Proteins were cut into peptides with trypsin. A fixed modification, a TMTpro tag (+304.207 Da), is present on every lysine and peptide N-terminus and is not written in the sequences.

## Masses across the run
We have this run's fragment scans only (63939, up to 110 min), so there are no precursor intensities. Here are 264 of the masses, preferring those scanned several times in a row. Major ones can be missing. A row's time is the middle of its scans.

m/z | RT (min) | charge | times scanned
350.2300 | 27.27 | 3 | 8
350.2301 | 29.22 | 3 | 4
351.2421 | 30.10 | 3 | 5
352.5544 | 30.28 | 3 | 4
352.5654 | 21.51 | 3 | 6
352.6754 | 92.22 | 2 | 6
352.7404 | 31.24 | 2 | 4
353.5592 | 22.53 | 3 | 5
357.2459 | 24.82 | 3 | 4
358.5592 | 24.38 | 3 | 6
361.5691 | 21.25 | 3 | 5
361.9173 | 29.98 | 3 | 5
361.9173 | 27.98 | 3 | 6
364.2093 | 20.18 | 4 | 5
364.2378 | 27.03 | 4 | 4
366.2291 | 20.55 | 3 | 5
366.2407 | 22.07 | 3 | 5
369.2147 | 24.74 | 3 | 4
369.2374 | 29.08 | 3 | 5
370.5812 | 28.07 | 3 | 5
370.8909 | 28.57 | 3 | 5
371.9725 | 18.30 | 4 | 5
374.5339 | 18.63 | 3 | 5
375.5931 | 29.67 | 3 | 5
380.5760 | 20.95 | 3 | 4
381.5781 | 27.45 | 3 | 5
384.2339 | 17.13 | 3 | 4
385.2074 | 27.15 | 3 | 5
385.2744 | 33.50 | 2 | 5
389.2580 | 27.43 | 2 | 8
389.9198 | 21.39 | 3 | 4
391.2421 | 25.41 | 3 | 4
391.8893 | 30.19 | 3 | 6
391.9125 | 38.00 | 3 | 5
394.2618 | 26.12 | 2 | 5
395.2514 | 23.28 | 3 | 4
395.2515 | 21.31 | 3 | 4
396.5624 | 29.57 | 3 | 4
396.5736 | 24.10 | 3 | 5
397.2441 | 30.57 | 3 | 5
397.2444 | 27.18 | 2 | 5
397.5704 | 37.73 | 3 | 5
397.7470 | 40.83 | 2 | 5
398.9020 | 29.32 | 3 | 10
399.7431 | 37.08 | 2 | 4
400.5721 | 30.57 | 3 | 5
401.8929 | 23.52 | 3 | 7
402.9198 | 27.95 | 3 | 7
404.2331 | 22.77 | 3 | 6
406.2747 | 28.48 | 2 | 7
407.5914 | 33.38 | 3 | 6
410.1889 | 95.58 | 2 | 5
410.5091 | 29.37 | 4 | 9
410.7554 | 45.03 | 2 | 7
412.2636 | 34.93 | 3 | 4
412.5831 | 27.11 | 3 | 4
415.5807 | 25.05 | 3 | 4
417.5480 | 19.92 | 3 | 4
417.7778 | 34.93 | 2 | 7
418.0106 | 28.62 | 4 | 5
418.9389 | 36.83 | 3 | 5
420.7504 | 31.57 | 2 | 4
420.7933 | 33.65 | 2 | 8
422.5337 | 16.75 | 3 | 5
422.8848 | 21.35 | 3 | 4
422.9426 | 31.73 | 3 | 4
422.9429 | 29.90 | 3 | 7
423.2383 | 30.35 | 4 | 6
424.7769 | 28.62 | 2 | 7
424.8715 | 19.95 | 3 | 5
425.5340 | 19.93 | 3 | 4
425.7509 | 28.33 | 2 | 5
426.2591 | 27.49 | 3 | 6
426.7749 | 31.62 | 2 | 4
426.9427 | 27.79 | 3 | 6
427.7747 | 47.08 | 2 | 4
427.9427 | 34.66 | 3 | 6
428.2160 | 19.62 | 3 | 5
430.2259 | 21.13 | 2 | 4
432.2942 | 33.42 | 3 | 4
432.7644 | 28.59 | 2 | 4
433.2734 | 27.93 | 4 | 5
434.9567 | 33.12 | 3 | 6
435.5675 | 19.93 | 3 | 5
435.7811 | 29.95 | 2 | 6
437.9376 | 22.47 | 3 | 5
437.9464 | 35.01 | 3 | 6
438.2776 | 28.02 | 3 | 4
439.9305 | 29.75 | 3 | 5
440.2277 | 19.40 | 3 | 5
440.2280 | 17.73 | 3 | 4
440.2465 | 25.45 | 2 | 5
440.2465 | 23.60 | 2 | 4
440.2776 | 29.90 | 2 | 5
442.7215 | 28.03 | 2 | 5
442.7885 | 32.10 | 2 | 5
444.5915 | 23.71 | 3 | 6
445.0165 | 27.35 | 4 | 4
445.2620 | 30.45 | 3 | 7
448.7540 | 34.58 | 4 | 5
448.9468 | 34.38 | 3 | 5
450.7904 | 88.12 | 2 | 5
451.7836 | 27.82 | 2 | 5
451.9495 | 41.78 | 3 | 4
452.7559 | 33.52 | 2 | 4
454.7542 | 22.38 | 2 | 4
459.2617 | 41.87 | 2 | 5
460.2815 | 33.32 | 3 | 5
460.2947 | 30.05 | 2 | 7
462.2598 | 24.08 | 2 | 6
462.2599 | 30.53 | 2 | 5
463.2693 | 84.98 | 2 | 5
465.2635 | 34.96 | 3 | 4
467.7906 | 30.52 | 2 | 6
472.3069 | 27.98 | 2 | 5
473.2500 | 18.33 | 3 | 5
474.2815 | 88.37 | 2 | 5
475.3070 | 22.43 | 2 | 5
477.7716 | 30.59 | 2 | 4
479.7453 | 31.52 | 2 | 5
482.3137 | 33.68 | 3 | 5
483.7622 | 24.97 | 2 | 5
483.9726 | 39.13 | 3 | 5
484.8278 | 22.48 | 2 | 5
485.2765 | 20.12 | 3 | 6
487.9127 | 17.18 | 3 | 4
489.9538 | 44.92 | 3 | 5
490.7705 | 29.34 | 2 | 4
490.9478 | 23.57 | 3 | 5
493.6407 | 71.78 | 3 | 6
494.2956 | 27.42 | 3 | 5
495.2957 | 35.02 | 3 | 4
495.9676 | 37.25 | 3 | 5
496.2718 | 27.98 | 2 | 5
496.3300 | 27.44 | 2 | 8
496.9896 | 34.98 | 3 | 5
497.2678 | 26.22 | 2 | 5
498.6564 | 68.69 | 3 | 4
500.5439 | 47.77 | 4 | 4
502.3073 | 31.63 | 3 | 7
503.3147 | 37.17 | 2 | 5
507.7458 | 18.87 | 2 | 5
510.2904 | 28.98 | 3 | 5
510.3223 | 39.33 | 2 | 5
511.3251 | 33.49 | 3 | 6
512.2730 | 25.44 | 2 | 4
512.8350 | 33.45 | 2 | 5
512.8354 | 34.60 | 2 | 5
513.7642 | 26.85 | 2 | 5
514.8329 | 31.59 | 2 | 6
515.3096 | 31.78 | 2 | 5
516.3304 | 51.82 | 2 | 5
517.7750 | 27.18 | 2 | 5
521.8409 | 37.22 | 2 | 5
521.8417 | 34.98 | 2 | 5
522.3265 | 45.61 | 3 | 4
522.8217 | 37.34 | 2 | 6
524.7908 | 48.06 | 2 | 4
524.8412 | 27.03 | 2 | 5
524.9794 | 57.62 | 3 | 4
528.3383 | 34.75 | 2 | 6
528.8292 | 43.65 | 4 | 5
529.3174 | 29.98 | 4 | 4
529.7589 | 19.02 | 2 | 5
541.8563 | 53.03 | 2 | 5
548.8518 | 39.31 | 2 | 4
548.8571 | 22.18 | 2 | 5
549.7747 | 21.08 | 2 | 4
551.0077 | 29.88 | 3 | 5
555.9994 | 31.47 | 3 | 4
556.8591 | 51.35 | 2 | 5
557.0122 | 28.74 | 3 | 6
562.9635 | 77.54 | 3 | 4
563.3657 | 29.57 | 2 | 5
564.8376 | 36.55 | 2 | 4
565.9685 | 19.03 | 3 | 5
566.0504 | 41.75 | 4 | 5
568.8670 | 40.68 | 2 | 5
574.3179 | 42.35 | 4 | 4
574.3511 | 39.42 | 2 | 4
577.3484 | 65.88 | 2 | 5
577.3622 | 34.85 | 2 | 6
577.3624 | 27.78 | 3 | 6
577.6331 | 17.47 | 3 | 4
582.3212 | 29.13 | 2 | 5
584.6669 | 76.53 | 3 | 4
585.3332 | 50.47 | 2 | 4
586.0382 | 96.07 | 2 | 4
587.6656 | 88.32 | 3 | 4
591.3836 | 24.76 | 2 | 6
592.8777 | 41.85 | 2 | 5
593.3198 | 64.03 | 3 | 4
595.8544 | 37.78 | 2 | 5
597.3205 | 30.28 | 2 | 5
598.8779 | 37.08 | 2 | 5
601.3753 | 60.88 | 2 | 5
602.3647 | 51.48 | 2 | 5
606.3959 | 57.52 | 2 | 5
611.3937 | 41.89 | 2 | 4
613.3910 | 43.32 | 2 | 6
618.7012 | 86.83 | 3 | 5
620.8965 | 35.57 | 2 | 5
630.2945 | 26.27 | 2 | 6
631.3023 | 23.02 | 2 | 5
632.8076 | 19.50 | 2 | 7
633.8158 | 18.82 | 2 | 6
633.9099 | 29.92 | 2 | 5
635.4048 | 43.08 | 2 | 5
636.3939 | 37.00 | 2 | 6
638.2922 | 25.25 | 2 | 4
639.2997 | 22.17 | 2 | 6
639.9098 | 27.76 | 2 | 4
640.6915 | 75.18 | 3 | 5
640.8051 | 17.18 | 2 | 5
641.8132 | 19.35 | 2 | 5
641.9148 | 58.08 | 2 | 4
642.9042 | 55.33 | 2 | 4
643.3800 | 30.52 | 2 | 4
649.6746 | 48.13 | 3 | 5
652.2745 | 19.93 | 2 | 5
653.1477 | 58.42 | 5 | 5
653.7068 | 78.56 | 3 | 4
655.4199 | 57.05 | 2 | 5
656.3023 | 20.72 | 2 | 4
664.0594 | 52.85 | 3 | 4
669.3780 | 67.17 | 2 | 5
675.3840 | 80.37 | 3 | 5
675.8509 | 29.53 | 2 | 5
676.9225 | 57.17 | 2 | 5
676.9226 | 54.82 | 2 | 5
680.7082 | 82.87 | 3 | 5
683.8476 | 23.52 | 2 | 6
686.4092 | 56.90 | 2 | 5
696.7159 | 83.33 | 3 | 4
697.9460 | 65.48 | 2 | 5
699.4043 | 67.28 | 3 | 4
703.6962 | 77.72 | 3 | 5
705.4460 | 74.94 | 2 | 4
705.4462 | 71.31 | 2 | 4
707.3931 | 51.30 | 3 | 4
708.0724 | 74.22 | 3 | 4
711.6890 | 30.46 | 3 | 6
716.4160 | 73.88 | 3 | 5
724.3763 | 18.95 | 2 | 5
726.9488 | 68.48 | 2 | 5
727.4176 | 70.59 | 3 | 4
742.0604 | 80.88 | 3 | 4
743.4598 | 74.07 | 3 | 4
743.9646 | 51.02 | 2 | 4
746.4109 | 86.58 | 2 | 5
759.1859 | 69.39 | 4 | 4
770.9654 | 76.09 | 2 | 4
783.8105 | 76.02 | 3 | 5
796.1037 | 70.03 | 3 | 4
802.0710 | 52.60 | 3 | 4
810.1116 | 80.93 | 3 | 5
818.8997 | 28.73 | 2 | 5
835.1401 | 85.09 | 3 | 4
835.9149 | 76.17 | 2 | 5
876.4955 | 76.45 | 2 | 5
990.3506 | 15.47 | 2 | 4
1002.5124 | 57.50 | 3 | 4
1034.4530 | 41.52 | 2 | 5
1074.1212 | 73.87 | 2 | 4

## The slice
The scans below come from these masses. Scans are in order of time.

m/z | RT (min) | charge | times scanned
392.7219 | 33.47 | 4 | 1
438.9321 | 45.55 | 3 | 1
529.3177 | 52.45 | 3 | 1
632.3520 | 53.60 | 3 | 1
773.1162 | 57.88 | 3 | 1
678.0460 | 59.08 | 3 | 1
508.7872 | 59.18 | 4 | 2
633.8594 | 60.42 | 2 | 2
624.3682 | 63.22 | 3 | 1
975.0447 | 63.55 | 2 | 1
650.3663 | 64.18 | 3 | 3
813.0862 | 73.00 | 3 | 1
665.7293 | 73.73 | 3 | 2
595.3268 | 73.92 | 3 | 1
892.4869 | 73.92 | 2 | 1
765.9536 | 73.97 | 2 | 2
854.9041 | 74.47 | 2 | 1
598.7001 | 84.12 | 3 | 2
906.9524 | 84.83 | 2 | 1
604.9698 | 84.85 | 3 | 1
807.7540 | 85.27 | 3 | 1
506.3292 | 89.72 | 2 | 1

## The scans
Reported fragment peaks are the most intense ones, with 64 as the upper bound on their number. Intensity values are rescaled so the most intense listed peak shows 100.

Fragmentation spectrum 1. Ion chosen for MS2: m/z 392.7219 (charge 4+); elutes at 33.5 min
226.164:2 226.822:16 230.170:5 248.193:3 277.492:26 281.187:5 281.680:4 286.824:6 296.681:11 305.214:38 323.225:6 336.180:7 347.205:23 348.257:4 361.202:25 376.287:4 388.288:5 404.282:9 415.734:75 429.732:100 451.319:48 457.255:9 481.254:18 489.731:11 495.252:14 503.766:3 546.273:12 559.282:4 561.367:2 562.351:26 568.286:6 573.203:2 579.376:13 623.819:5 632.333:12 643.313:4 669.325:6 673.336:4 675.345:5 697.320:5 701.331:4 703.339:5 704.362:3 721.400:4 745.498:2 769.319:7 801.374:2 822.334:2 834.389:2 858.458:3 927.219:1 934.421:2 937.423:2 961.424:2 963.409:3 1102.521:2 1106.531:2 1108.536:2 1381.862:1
Ranking:
1) MREHMQK (prob. 98%)
Ions assigned:
451.319: y1
226.164: y1++
579.376: y2
296.681: b2++
721.400: b3
361.202: b3++
858.458: b4
429.732: b4++
286.824: b4+++
495.252: b5++
559.282: b6++
561.367: y2-H2O
562.351: y2-NH3
281.680: y2-NH3++
305.214: whole tag

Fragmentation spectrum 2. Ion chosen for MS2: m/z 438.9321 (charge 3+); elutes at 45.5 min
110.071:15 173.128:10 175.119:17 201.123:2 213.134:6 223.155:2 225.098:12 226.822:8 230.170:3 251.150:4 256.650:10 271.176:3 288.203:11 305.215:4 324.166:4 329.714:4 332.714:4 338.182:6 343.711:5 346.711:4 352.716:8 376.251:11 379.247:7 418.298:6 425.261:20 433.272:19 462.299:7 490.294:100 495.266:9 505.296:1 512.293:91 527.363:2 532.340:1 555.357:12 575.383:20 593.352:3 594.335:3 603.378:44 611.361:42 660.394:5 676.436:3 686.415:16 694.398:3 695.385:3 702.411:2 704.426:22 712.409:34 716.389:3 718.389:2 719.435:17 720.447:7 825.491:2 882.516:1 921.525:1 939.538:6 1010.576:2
Ranking:
1) AGGLTVSHLR (prob. 99%)
Ions assigned:
175.119: y1
288.203: y2
425.261: y3
213.134: y3++
512.293: y4
256.650: y4++
611.361: y5
712.409: y6
825.491: y7
882.516: y8
939.538: y9
376.251: b1
433.272: b2
490.294: b3
603.378: b4
704.426: b5
271.176: y2-NH3
495.266: y4-NH3
593.352: y5-H2O
594.335: y5-NH3
694.398: y6-H2O
695.385: y6-NH3
921.525: y9-H2O
686.415: b5-H2O
505.296: b8-H2O++
462.299: a3
575.383: a4
173.128: int. TV-CO
201.123: int. TV
223.155: int. HL-CO
225.098: int. SH
251.150: int. HL
324.166: int. VSH
338.182: int. SHL
110.071: imm(H)
305.215: whole tag

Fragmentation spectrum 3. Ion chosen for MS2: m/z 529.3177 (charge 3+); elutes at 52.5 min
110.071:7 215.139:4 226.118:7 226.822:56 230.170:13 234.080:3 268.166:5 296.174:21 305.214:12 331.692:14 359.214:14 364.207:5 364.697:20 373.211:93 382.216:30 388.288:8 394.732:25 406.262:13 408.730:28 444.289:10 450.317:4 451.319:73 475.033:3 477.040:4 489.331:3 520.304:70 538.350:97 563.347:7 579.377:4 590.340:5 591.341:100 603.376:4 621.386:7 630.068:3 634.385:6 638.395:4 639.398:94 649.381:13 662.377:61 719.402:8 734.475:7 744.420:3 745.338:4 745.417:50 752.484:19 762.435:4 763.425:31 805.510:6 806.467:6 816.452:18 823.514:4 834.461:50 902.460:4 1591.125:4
Ranking:
1) TNAATALTSK (prob. 99%)
Ions assigned:
451.319: y1
538.350: y2
639.398: y3
752.484: y4
823.514: y5
406.262: b1
520.304: b2
591.341: b3
662.377: b4
763.425: b5
834.461: b6
621.386: y3-H2O
734.475: y4-H2O
805.510: y5-H2O
745.417: b5-H2O
816.452: b6-H2O
563.347: a3
634.385: a4
806.467: a6
215.139: int. LT
305.214: whole tag

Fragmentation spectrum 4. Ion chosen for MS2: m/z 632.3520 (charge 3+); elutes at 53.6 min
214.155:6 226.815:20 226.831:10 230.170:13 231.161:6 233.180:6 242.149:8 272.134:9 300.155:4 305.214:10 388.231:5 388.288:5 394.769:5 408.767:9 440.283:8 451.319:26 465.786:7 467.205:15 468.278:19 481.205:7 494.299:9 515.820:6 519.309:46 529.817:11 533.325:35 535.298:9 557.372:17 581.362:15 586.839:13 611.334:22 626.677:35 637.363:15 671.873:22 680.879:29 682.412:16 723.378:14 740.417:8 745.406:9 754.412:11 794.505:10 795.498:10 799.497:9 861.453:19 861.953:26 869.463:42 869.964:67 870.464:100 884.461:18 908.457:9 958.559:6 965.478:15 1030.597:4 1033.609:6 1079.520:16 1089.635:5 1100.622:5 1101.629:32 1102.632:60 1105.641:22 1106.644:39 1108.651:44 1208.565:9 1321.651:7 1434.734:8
Ranking:
1) RLLENGANTSFVNR (prob. 99%)
Ions assigned:
388.231: y3
535.298: y4
723.378: y6
908.457: y8
965.478: y9
1079.520: y10
1208.565: y11
1321.651: y12
1434.734: y13
231.161: b1++
408.767: b4++
465.786: b5++
494.299: b6++
529.817: b7++
586.839: b8++
637.363: b9++
680.879: b10++
754.412: b11++
272.134: y2-NH3
557.372: b2-NH3
799.497: b4-NH3
671.873: b10-H2O++
745.406: b11-H2O++
626.677: precursor-NH3+++
305.214: whole tag

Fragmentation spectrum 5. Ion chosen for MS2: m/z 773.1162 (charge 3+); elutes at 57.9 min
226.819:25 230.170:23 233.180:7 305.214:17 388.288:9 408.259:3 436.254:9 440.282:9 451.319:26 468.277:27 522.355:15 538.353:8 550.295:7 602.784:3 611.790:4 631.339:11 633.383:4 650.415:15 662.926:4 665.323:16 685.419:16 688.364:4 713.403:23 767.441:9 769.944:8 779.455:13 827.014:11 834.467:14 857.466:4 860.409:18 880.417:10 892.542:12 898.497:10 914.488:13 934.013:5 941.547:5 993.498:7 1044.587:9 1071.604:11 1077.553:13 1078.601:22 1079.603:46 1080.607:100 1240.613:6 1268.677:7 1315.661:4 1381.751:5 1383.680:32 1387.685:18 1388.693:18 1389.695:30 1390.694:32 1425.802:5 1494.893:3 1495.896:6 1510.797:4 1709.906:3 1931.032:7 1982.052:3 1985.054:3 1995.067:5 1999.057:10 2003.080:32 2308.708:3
Ranking:
1) MNDSQLKLEQAK (prob. 99%)
Ions assigned:
451.319: y1
522.355: y2
650.415: y3
779.455: y4
892.542: y5
662.926: y6++
827.014: y9++
941.547: y11++
436.254: b1
550.295: b2
665.323: b3
880.417: b5
993.498: b6
1425.802: b7
713.403: b7++
769.944: b8++
834.467: b9++
898.497: b10++
934.013: b11++
633.383: y3-NH3
408.259: a1
767.441: precursor-NH3+++
305.214: whole tag
Apparently also in the isolation window: YYGGDFSK [z=2] - y2 538.353, b2 631.339, y3 685.419, b3 688.364, y5 857.466, b5 860.409, y6 914.488, y7 1077.553

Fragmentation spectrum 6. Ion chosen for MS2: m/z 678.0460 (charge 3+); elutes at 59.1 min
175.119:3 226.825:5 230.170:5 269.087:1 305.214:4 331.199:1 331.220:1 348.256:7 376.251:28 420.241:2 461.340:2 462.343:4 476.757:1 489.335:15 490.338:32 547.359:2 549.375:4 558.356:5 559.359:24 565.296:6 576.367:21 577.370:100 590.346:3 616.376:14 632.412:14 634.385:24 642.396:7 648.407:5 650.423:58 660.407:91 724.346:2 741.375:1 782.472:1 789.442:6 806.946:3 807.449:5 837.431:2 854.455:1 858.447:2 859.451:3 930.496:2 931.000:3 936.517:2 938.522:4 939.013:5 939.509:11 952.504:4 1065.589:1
Ranking:
1) DIGAQYIIIGHSERR (prob. 90%)
Ions assigned:
175.119: y1
331.220: y2
741.375: y6
854.455: y7
806.946: y14++
420.241: b1
590.346: b3
789.442: b5
952.504: b6
1065.589: b7
724.346: y6-NH3
837.431: y7-NH3
305.214: whole tag
807.449: y14++ M+1

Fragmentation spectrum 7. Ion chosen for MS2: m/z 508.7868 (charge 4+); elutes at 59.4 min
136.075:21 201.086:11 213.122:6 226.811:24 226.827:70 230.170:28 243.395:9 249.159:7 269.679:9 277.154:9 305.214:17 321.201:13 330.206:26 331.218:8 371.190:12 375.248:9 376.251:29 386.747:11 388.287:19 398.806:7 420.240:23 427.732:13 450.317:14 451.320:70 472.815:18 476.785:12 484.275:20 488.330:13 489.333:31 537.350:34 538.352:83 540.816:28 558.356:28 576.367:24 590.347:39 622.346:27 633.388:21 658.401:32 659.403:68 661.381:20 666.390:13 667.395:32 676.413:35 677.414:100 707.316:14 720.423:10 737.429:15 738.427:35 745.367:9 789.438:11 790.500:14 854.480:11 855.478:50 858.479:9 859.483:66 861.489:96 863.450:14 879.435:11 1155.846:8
Same neutral mass as scan 6, at another charge and at about the same time. The peaks in common include scan 6's b1, b3, b5 and y2.
Ranking:
1) DIGAQYIIIGHSERR (prob. 90%)
Ions assigned:
331.218: y2
371.190: y6++
427.732: y7++
484.275: y8++
540.816: y9++
622.346: y10++
420.240: b1
590.347: b3
661.381: b4
789.438: b5
633.388: a4
136.075: imm(Y)
305.214: whole tag

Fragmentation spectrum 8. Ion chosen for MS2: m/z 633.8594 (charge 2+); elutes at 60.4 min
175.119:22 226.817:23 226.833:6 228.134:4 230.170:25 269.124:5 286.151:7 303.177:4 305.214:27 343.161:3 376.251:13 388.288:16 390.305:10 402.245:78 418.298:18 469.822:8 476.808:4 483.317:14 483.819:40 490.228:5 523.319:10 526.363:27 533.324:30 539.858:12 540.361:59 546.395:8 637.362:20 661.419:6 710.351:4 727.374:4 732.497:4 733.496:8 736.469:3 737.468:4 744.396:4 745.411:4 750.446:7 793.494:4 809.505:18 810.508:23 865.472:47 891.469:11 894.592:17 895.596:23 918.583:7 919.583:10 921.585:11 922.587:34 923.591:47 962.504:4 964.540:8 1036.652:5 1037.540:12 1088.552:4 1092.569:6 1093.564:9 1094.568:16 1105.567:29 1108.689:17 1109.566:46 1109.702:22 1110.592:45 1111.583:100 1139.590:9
Ranking:
1) AFNLDVQR (prob. 99%)
Ions assigned:
175.119: y1
303.177: y2
402.245: y3
744.396: y6
891.469: y7
376.251: b1
523.319: b2
637.362: b3
750.446: b4
865.472: b5
964.540: b6
286.151: y2-NH3
727.374: y6-NH3
343.161: int. NLD
490.228: int. FNLD
305.214: whole tag

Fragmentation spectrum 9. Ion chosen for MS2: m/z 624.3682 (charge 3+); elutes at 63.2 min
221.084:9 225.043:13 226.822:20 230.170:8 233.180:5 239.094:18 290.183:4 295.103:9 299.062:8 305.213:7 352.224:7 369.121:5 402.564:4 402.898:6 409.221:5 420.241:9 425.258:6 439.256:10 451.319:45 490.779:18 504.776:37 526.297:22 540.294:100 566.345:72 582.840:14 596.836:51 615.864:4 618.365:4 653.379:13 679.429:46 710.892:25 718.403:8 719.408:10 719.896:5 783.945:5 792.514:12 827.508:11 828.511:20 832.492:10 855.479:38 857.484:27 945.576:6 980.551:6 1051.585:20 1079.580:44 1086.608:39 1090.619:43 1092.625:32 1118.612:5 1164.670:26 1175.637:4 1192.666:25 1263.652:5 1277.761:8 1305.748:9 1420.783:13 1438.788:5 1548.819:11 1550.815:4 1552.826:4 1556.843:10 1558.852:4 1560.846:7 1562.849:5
Ranking:
1) RIESSMAIIDK (prob. 99%)
Ions assigned:
451.319: y1
566.345: y2
679.429: y3
792.514: y4
352.224: b3++
439.256: b5++
504.776: b6++
1079.580: b7
540.294: b7++
1192.666: b8
596.836: b8++
1305.748: b9
653.379: b9++
1420.783: b10
710.892: b10++
1175.637: b8-NH3
1051.585: a7
1164.670: a8
1277.761: a9
618.365: precursor-H2O+++
305.213: whole tag

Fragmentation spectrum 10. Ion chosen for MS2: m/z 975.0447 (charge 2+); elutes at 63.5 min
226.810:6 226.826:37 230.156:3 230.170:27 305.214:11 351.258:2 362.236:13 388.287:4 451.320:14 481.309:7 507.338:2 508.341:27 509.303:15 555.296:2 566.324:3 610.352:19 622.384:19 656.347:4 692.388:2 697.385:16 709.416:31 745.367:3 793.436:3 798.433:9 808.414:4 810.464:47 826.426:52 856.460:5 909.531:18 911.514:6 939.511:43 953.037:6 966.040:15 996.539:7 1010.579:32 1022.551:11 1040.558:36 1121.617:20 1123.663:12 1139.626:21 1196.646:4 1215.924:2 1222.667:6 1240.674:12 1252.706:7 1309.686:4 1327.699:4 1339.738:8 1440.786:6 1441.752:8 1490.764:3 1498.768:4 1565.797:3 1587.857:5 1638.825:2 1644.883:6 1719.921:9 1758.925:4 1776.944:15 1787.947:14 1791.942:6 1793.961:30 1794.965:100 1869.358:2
Ranking:
1) GFTSEITVTSNGK (prob. 99%)
Ions assigned:
451.320: y1
508.341: y2
622.384: y3
709.416: y4
810.464: y5
909.531: y6
1010.579: y7
1123.663: y8
1252.706: y9
1339.738: y10
1440.786: y11
1587.857: y12
362.236: b1
509.303: b2
610.352: b3
697.385: b4
826.426: b5
939.511: b6
1040.558: b7
1139.626: b8
1240.674: b9
1327.699: b10
1441.752: b11
1498.768: b12
692.388: y4-NH3
793.436: y5-NH3
808.414: b5-H2O
1022.551: b7-H2O
1121.617: b8-H2O
1222.667: b9-H2O
1309.686: b10-H2O
481.309: a2
798.433: a5
911.514: a6
966.040: precursor-H2O++
305.214: whole tag

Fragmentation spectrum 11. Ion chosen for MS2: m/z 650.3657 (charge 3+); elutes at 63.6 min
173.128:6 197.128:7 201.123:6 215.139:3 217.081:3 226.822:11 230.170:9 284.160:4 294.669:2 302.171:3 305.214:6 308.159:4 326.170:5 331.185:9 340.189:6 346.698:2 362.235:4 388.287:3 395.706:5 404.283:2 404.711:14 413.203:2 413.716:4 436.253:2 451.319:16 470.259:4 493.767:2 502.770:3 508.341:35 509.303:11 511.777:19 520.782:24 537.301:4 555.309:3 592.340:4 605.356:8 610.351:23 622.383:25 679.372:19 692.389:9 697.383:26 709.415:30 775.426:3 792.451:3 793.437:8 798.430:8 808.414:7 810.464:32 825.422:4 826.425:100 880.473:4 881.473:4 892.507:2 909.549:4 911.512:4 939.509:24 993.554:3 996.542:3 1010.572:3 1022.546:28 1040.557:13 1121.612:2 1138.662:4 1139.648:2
Same neutral mass as scan 10, at another charge and at about the same time. The peaks in common include scan 10's b6, b7, y1, y2, y3, y4, y5 and y7.
Ranking:
1) GFTSEITVTSNGK (prob. 99%)
Ions assigned:
451.319: y1
508.341: y2
622.383: y3
709.415: y4
810.464: y5
1010.572: y7
362.235: b1
509.303: b2
610.351: b3
697.383: b4
826.425: b5
939.509: b6
1040.557: b7
605.356: y3-NH3
692.389: y4-NH3
346.698: y4-NH3++
792.451: y5-H2O
793.437: y5-NH3
892.507: y6-NH3
993.554: y7-NH3
592.340: b3-H2O
679.372: b4-H2O
808.414: b5-H2O
1022.546: b7-H2O
1121.612: b8-H2O
798.430: a5
911.512: a6
173.128: int. TV-CO
197.128: int. IT-H2O
201.123: int. TV
215.139: int. IT
217.081: int. SE
284.160: int. TVT-H2O
302.171: int. TVT
305.214: whole tag

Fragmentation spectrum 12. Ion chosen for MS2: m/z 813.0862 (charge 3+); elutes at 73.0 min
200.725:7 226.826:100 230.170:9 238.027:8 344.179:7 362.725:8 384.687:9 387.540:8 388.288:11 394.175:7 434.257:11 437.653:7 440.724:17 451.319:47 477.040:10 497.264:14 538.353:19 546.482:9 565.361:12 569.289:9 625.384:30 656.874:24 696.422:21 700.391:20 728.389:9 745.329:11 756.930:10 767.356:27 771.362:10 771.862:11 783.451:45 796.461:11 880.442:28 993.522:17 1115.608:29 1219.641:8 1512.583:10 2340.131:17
Ranking:
1) EM(ox)GELLSSMNEISASSK (prob. 99%)
Ions assigned:
451.319: y1
538.353: y2
625.384: y3
696.422: y4
783.451: y5
434.257: b1
767.356: b4
880.442: b5
993.522: b6

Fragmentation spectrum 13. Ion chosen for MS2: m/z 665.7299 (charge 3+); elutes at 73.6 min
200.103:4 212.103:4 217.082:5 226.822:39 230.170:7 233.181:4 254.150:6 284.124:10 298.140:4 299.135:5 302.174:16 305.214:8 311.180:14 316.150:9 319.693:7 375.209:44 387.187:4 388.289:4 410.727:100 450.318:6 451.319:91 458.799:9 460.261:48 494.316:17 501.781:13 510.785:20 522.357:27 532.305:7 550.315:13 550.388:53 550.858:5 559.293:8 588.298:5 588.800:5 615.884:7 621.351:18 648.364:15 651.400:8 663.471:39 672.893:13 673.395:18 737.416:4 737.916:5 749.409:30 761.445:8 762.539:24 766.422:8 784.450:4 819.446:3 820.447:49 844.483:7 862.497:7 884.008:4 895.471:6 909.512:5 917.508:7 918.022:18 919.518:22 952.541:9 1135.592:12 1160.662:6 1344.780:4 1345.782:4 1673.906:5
Ranking:
1) RQLLTALEDEAK (prob. 99%)
Ions assigned:
451.319: y1
522.357: y2
651.400: y3
766.422: y4
895.471: y5
458.799: b5++
494.316: b6++
550.858: b7++
1344.780: b9
672.893: b9++
737.416: b10++
305.214: whole tag
673.395: b9++ M+1
737.916: b10++ M+1
1345.782: b9 M+1
Apparently also in the isolation window: AGSGALTLGQPNSPGVPADFAK [z=4] - b5 648.364, b6 761.445, y4 784.450, b7 862.497, y6 952.541, b10 1160.662

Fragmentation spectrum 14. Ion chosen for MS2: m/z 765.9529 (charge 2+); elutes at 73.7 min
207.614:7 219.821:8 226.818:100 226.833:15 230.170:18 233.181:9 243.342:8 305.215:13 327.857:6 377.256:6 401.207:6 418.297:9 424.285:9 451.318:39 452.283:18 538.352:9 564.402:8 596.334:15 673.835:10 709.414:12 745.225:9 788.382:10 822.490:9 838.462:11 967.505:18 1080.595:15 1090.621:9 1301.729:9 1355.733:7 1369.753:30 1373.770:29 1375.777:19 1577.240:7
Ranking:
1) FSGIEELK (prob. 99%)
Ions assigned:
451.318: y1
564.402: y2
822.490: y4
452.283: b1
596.334: b3
709.414: b4
838.462: b5
967.505: b6
1080.595: b7
424.285: a1
305.215: whole tag

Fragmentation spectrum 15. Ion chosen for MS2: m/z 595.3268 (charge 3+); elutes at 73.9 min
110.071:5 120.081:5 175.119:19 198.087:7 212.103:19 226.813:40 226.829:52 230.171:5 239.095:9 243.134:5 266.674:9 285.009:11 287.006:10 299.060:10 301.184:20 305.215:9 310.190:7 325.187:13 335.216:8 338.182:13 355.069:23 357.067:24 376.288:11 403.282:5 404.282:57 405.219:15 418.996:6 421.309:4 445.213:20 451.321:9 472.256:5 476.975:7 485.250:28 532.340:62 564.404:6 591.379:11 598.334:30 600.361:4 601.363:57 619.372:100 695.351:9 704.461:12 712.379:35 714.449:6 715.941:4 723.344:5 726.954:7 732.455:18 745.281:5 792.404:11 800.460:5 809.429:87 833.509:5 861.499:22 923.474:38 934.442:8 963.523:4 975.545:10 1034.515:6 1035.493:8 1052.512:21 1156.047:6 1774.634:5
Ranking:
1) VQSLENPNLFYR (prob. 99%)
Ions assigned:
175.119: y1
338.182: y2
485.250: y3
598.334: y4
712.379: y5
809.429: y6
405.219: y6++
923.474: y7
1052.512: y8
404.282: b1
532.340: b2
619.372: b3
732.455: b4
861.499: b5
975.545: b6
695.351: y5-NH3
792.404: y6-NH3
1035.493: y8-NH3
601.363: b3-H2O
714.449: b4-H2O
376.288: a1
591.379: a3
704.461: a4
833.509: a5
212.103: int. NP
243.134: int. LE
325.187: int. PNL
472.256: int. PNLF
120.081: imm(F)
305.215: whole tag

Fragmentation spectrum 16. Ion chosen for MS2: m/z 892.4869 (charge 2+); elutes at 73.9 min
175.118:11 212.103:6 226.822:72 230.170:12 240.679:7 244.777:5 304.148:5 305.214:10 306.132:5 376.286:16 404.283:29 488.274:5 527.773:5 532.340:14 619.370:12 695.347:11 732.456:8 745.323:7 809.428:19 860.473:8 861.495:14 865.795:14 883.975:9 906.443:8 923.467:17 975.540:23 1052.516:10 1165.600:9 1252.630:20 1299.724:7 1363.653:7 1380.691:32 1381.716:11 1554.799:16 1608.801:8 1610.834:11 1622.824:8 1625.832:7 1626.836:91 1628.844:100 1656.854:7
The same neutral mass as scan 15, in a different charge state and at about the same time. Recurring here: scan 15's b3, b4, b5, b6, y1, y6, y7 and y8.
Ranking:
1) VQSLENPNLFYR (prob. 99%)
Ions assigned:
175.118: y1
809.428: y6
923.467: y7
1052.516: y8
1165.600: y9
1252.630: y10
1380.691: y11
404.283: b1
532.340: b2
619.370: b3
732.456: b4
861.495: b5
975.540: b6
1299.724: b9
695.347: y5-NH3
906.443: y7-NH3
1363.653: y11-NH3
376.286: a1
883.975: precursor-NH3++
305.214: whole tag

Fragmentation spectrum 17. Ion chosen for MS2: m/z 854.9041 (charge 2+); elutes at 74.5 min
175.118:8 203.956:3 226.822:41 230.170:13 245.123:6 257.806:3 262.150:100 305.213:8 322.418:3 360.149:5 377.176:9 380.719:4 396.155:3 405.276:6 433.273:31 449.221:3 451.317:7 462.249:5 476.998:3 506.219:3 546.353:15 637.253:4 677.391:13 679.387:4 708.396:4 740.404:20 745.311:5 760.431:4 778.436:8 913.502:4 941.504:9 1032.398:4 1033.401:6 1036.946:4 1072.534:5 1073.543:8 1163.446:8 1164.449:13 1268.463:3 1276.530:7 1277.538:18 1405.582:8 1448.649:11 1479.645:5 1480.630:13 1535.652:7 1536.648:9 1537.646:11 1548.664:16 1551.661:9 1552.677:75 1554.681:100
Ranking:
1) QLMTYMMEDSR (prob. 99%)
Ions assigned:
175.118: y1
262.150: y2
377.176: y3
506.219: y4
637.253: y5
1032.398: y8
1163.446: y9
1276.530: y10
433.273: b1
546.353: b2
677.391: b3
778.436: b4
941.504: b5
1072.534: b6
245.123: y2-NH3
360.149: y3-NH3
760.431: b4-H2O
405.276: a1
913.502: a5
396.155: int. MTY
305.213: whole tag

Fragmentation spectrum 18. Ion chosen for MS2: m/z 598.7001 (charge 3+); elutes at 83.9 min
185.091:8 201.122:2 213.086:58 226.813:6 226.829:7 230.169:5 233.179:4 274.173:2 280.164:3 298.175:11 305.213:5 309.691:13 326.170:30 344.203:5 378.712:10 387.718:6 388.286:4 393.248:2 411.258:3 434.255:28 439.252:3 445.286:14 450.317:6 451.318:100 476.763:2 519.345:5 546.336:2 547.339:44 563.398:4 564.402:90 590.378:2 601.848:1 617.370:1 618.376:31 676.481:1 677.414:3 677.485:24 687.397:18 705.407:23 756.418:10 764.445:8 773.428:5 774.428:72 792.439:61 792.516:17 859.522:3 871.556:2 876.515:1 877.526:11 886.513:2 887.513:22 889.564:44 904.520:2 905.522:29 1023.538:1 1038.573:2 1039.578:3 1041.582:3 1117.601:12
Ranking:
1) EIASSLPDILK (prob. 99%)
Ions assigned:
451.318: y1
564.402: y2
677.485: y3
792.516: y4
889.564: y5
445.286: y5++
434.255: b1
547.339: b2
618.376: b3
705.407: b4
792.439: b5
905.522: b6
1117.601: b8
871.556: y5-H2O
687.397: b4-H2O
774.428: b5-H2O
887.513: b6-H2O
519.345: a2
590.378: a3
677.414: a4
764.445: a5
877.526: a6
185.091: int. PD-CO
201.122: int. SL
213.086: int. PD
280.164: int. SLP-H2O
298.175: int. SLP
326.170: int. LPD
439.252: int. LPDI
305.213: whole tag

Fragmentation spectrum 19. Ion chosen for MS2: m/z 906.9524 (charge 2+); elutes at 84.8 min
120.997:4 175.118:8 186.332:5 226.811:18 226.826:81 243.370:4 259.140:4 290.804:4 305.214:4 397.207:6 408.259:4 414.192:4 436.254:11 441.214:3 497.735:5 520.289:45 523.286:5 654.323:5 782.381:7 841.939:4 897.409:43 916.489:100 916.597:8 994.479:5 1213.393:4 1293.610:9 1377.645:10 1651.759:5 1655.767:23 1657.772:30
Ranking:
1) MSMQDPIADMLTR (prob. 99%)
Ions assigned:
175.118: y1
520.289: y4
916.489: y8
1377.645: y12
436.254: b1
523.286: b2
654.323: b3
782.381: b4
897.409: b5
1293.610: b9
259.140: y2-NH3
408.259: a1
397.207: int. DPIA
305.214: whole tag

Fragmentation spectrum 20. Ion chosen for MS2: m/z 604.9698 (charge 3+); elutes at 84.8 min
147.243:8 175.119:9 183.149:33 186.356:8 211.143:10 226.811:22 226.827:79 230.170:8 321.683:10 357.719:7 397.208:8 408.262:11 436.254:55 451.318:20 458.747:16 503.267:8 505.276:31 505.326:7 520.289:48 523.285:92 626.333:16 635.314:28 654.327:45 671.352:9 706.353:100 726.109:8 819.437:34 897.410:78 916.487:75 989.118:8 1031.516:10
The same neutral mass as scan 19, in a different charge state and at about the same time. Shared peaks include that scan's b1, b2, b3, b5, y1, y4 and y8.
Ranking:
1) MSMQDPIADMLTR (prob. 99%)
Ions assigned:
175.119: y1
520.289: y4
635.314: y5
706.353: y6
819.437: y7
916.487: y8
458.747: y8++
1031.516: y9
436.254: b1
523.285: b2
654.327: b3
897.410: b5
503.267: y4-NH3
505.276: b2-H2O
408.262: a1
626.333: a3
183.149: int. PI-CO
211.143: int. PI
397.208: int. DPIA

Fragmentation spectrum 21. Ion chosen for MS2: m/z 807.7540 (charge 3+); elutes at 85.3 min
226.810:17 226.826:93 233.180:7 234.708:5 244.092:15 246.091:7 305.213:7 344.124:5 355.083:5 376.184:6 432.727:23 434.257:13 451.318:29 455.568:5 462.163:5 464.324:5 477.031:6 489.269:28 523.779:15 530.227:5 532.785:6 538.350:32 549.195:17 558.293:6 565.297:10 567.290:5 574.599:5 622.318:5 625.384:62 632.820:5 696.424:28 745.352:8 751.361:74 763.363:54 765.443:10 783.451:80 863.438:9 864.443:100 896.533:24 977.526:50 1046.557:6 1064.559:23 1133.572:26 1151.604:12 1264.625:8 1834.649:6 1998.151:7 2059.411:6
Against scan 12, this peptide measures about 16.00 Da lighter. Recurring here: that scan's b1, y1, y2, y3, y4 and y5. Shifted by that mass: that scan's b4 to 751.361, b5 to 864.443, b6 to 977.526.
Ranking:
1) EMGELLSSMNEISASSK (prob. 99%)
Ions assigned:
451.318: y1
538.350: y2
625.384: y3
696.424: y4
783.451: y5
896.533: y6
434.257: b1
565.297: b2
622.318: b3
751.361: b4
864.443: b5
977.526: b6
1064.559: b7
765.443: y5-H2O
1046.557: b7-H2O
1133.572: b8-H2O
1264.625: b9-H2O
244.092: int. NE
246.091: int. MN
462.163: int. SMNE
305.213: whole tag

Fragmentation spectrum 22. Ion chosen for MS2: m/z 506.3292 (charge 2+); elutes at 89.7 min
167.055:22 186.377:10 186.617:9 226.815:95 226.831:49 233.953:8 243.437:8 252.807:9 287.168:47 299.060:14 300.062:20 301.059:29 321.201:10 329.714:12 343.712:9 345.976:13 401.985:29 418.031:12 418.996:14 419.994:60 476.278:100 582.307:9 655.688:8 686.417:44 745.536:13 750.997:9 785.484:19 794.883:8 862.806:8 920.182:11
Ranking: no reliable match

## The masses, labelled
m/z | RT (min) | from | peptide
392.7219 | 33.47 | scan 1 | MREHMQK
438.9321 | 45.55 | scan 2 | AGGLTVSHLR
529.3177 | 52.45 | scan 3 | TNAATALTSK
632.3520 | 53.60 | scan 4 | RLLENGANTSFVNR
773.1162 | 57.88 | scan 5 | MNDSQLKLEQAK
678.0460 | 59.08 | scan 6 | DIGAQYIIIGHSERR
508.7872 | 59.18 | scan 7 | DIGAQYIIIGHSERR
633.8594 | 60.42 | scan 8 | AFNLDVQR
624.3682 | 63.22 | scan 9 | RIESSMAIIDK
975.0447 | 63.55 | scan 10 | GFTSEITVTSNGK
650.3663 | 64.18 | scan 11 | GFTSEITVTSNGK
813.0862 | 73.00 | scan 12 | EM(ox)GELLSSMNEISASSK
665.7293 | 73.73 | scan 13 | RQLLTALEDEAK
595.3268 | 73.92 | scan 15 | VQSLENPNLFYR
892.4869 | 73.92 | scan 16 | VQSLENPNLFYR
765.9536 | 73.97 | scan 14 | FSGIEELK
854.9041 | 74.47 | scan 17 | QLMTYMMEDSR
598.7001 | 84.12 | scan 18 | EIASSLPDILK
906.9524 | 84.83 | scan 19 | MSMQDPIADMLTR
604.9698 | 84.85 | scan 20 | MSMQDPIADMLTR
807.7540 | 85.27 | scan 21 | EMGELLSSMNEISASSK
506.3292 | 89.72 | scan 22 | not assigned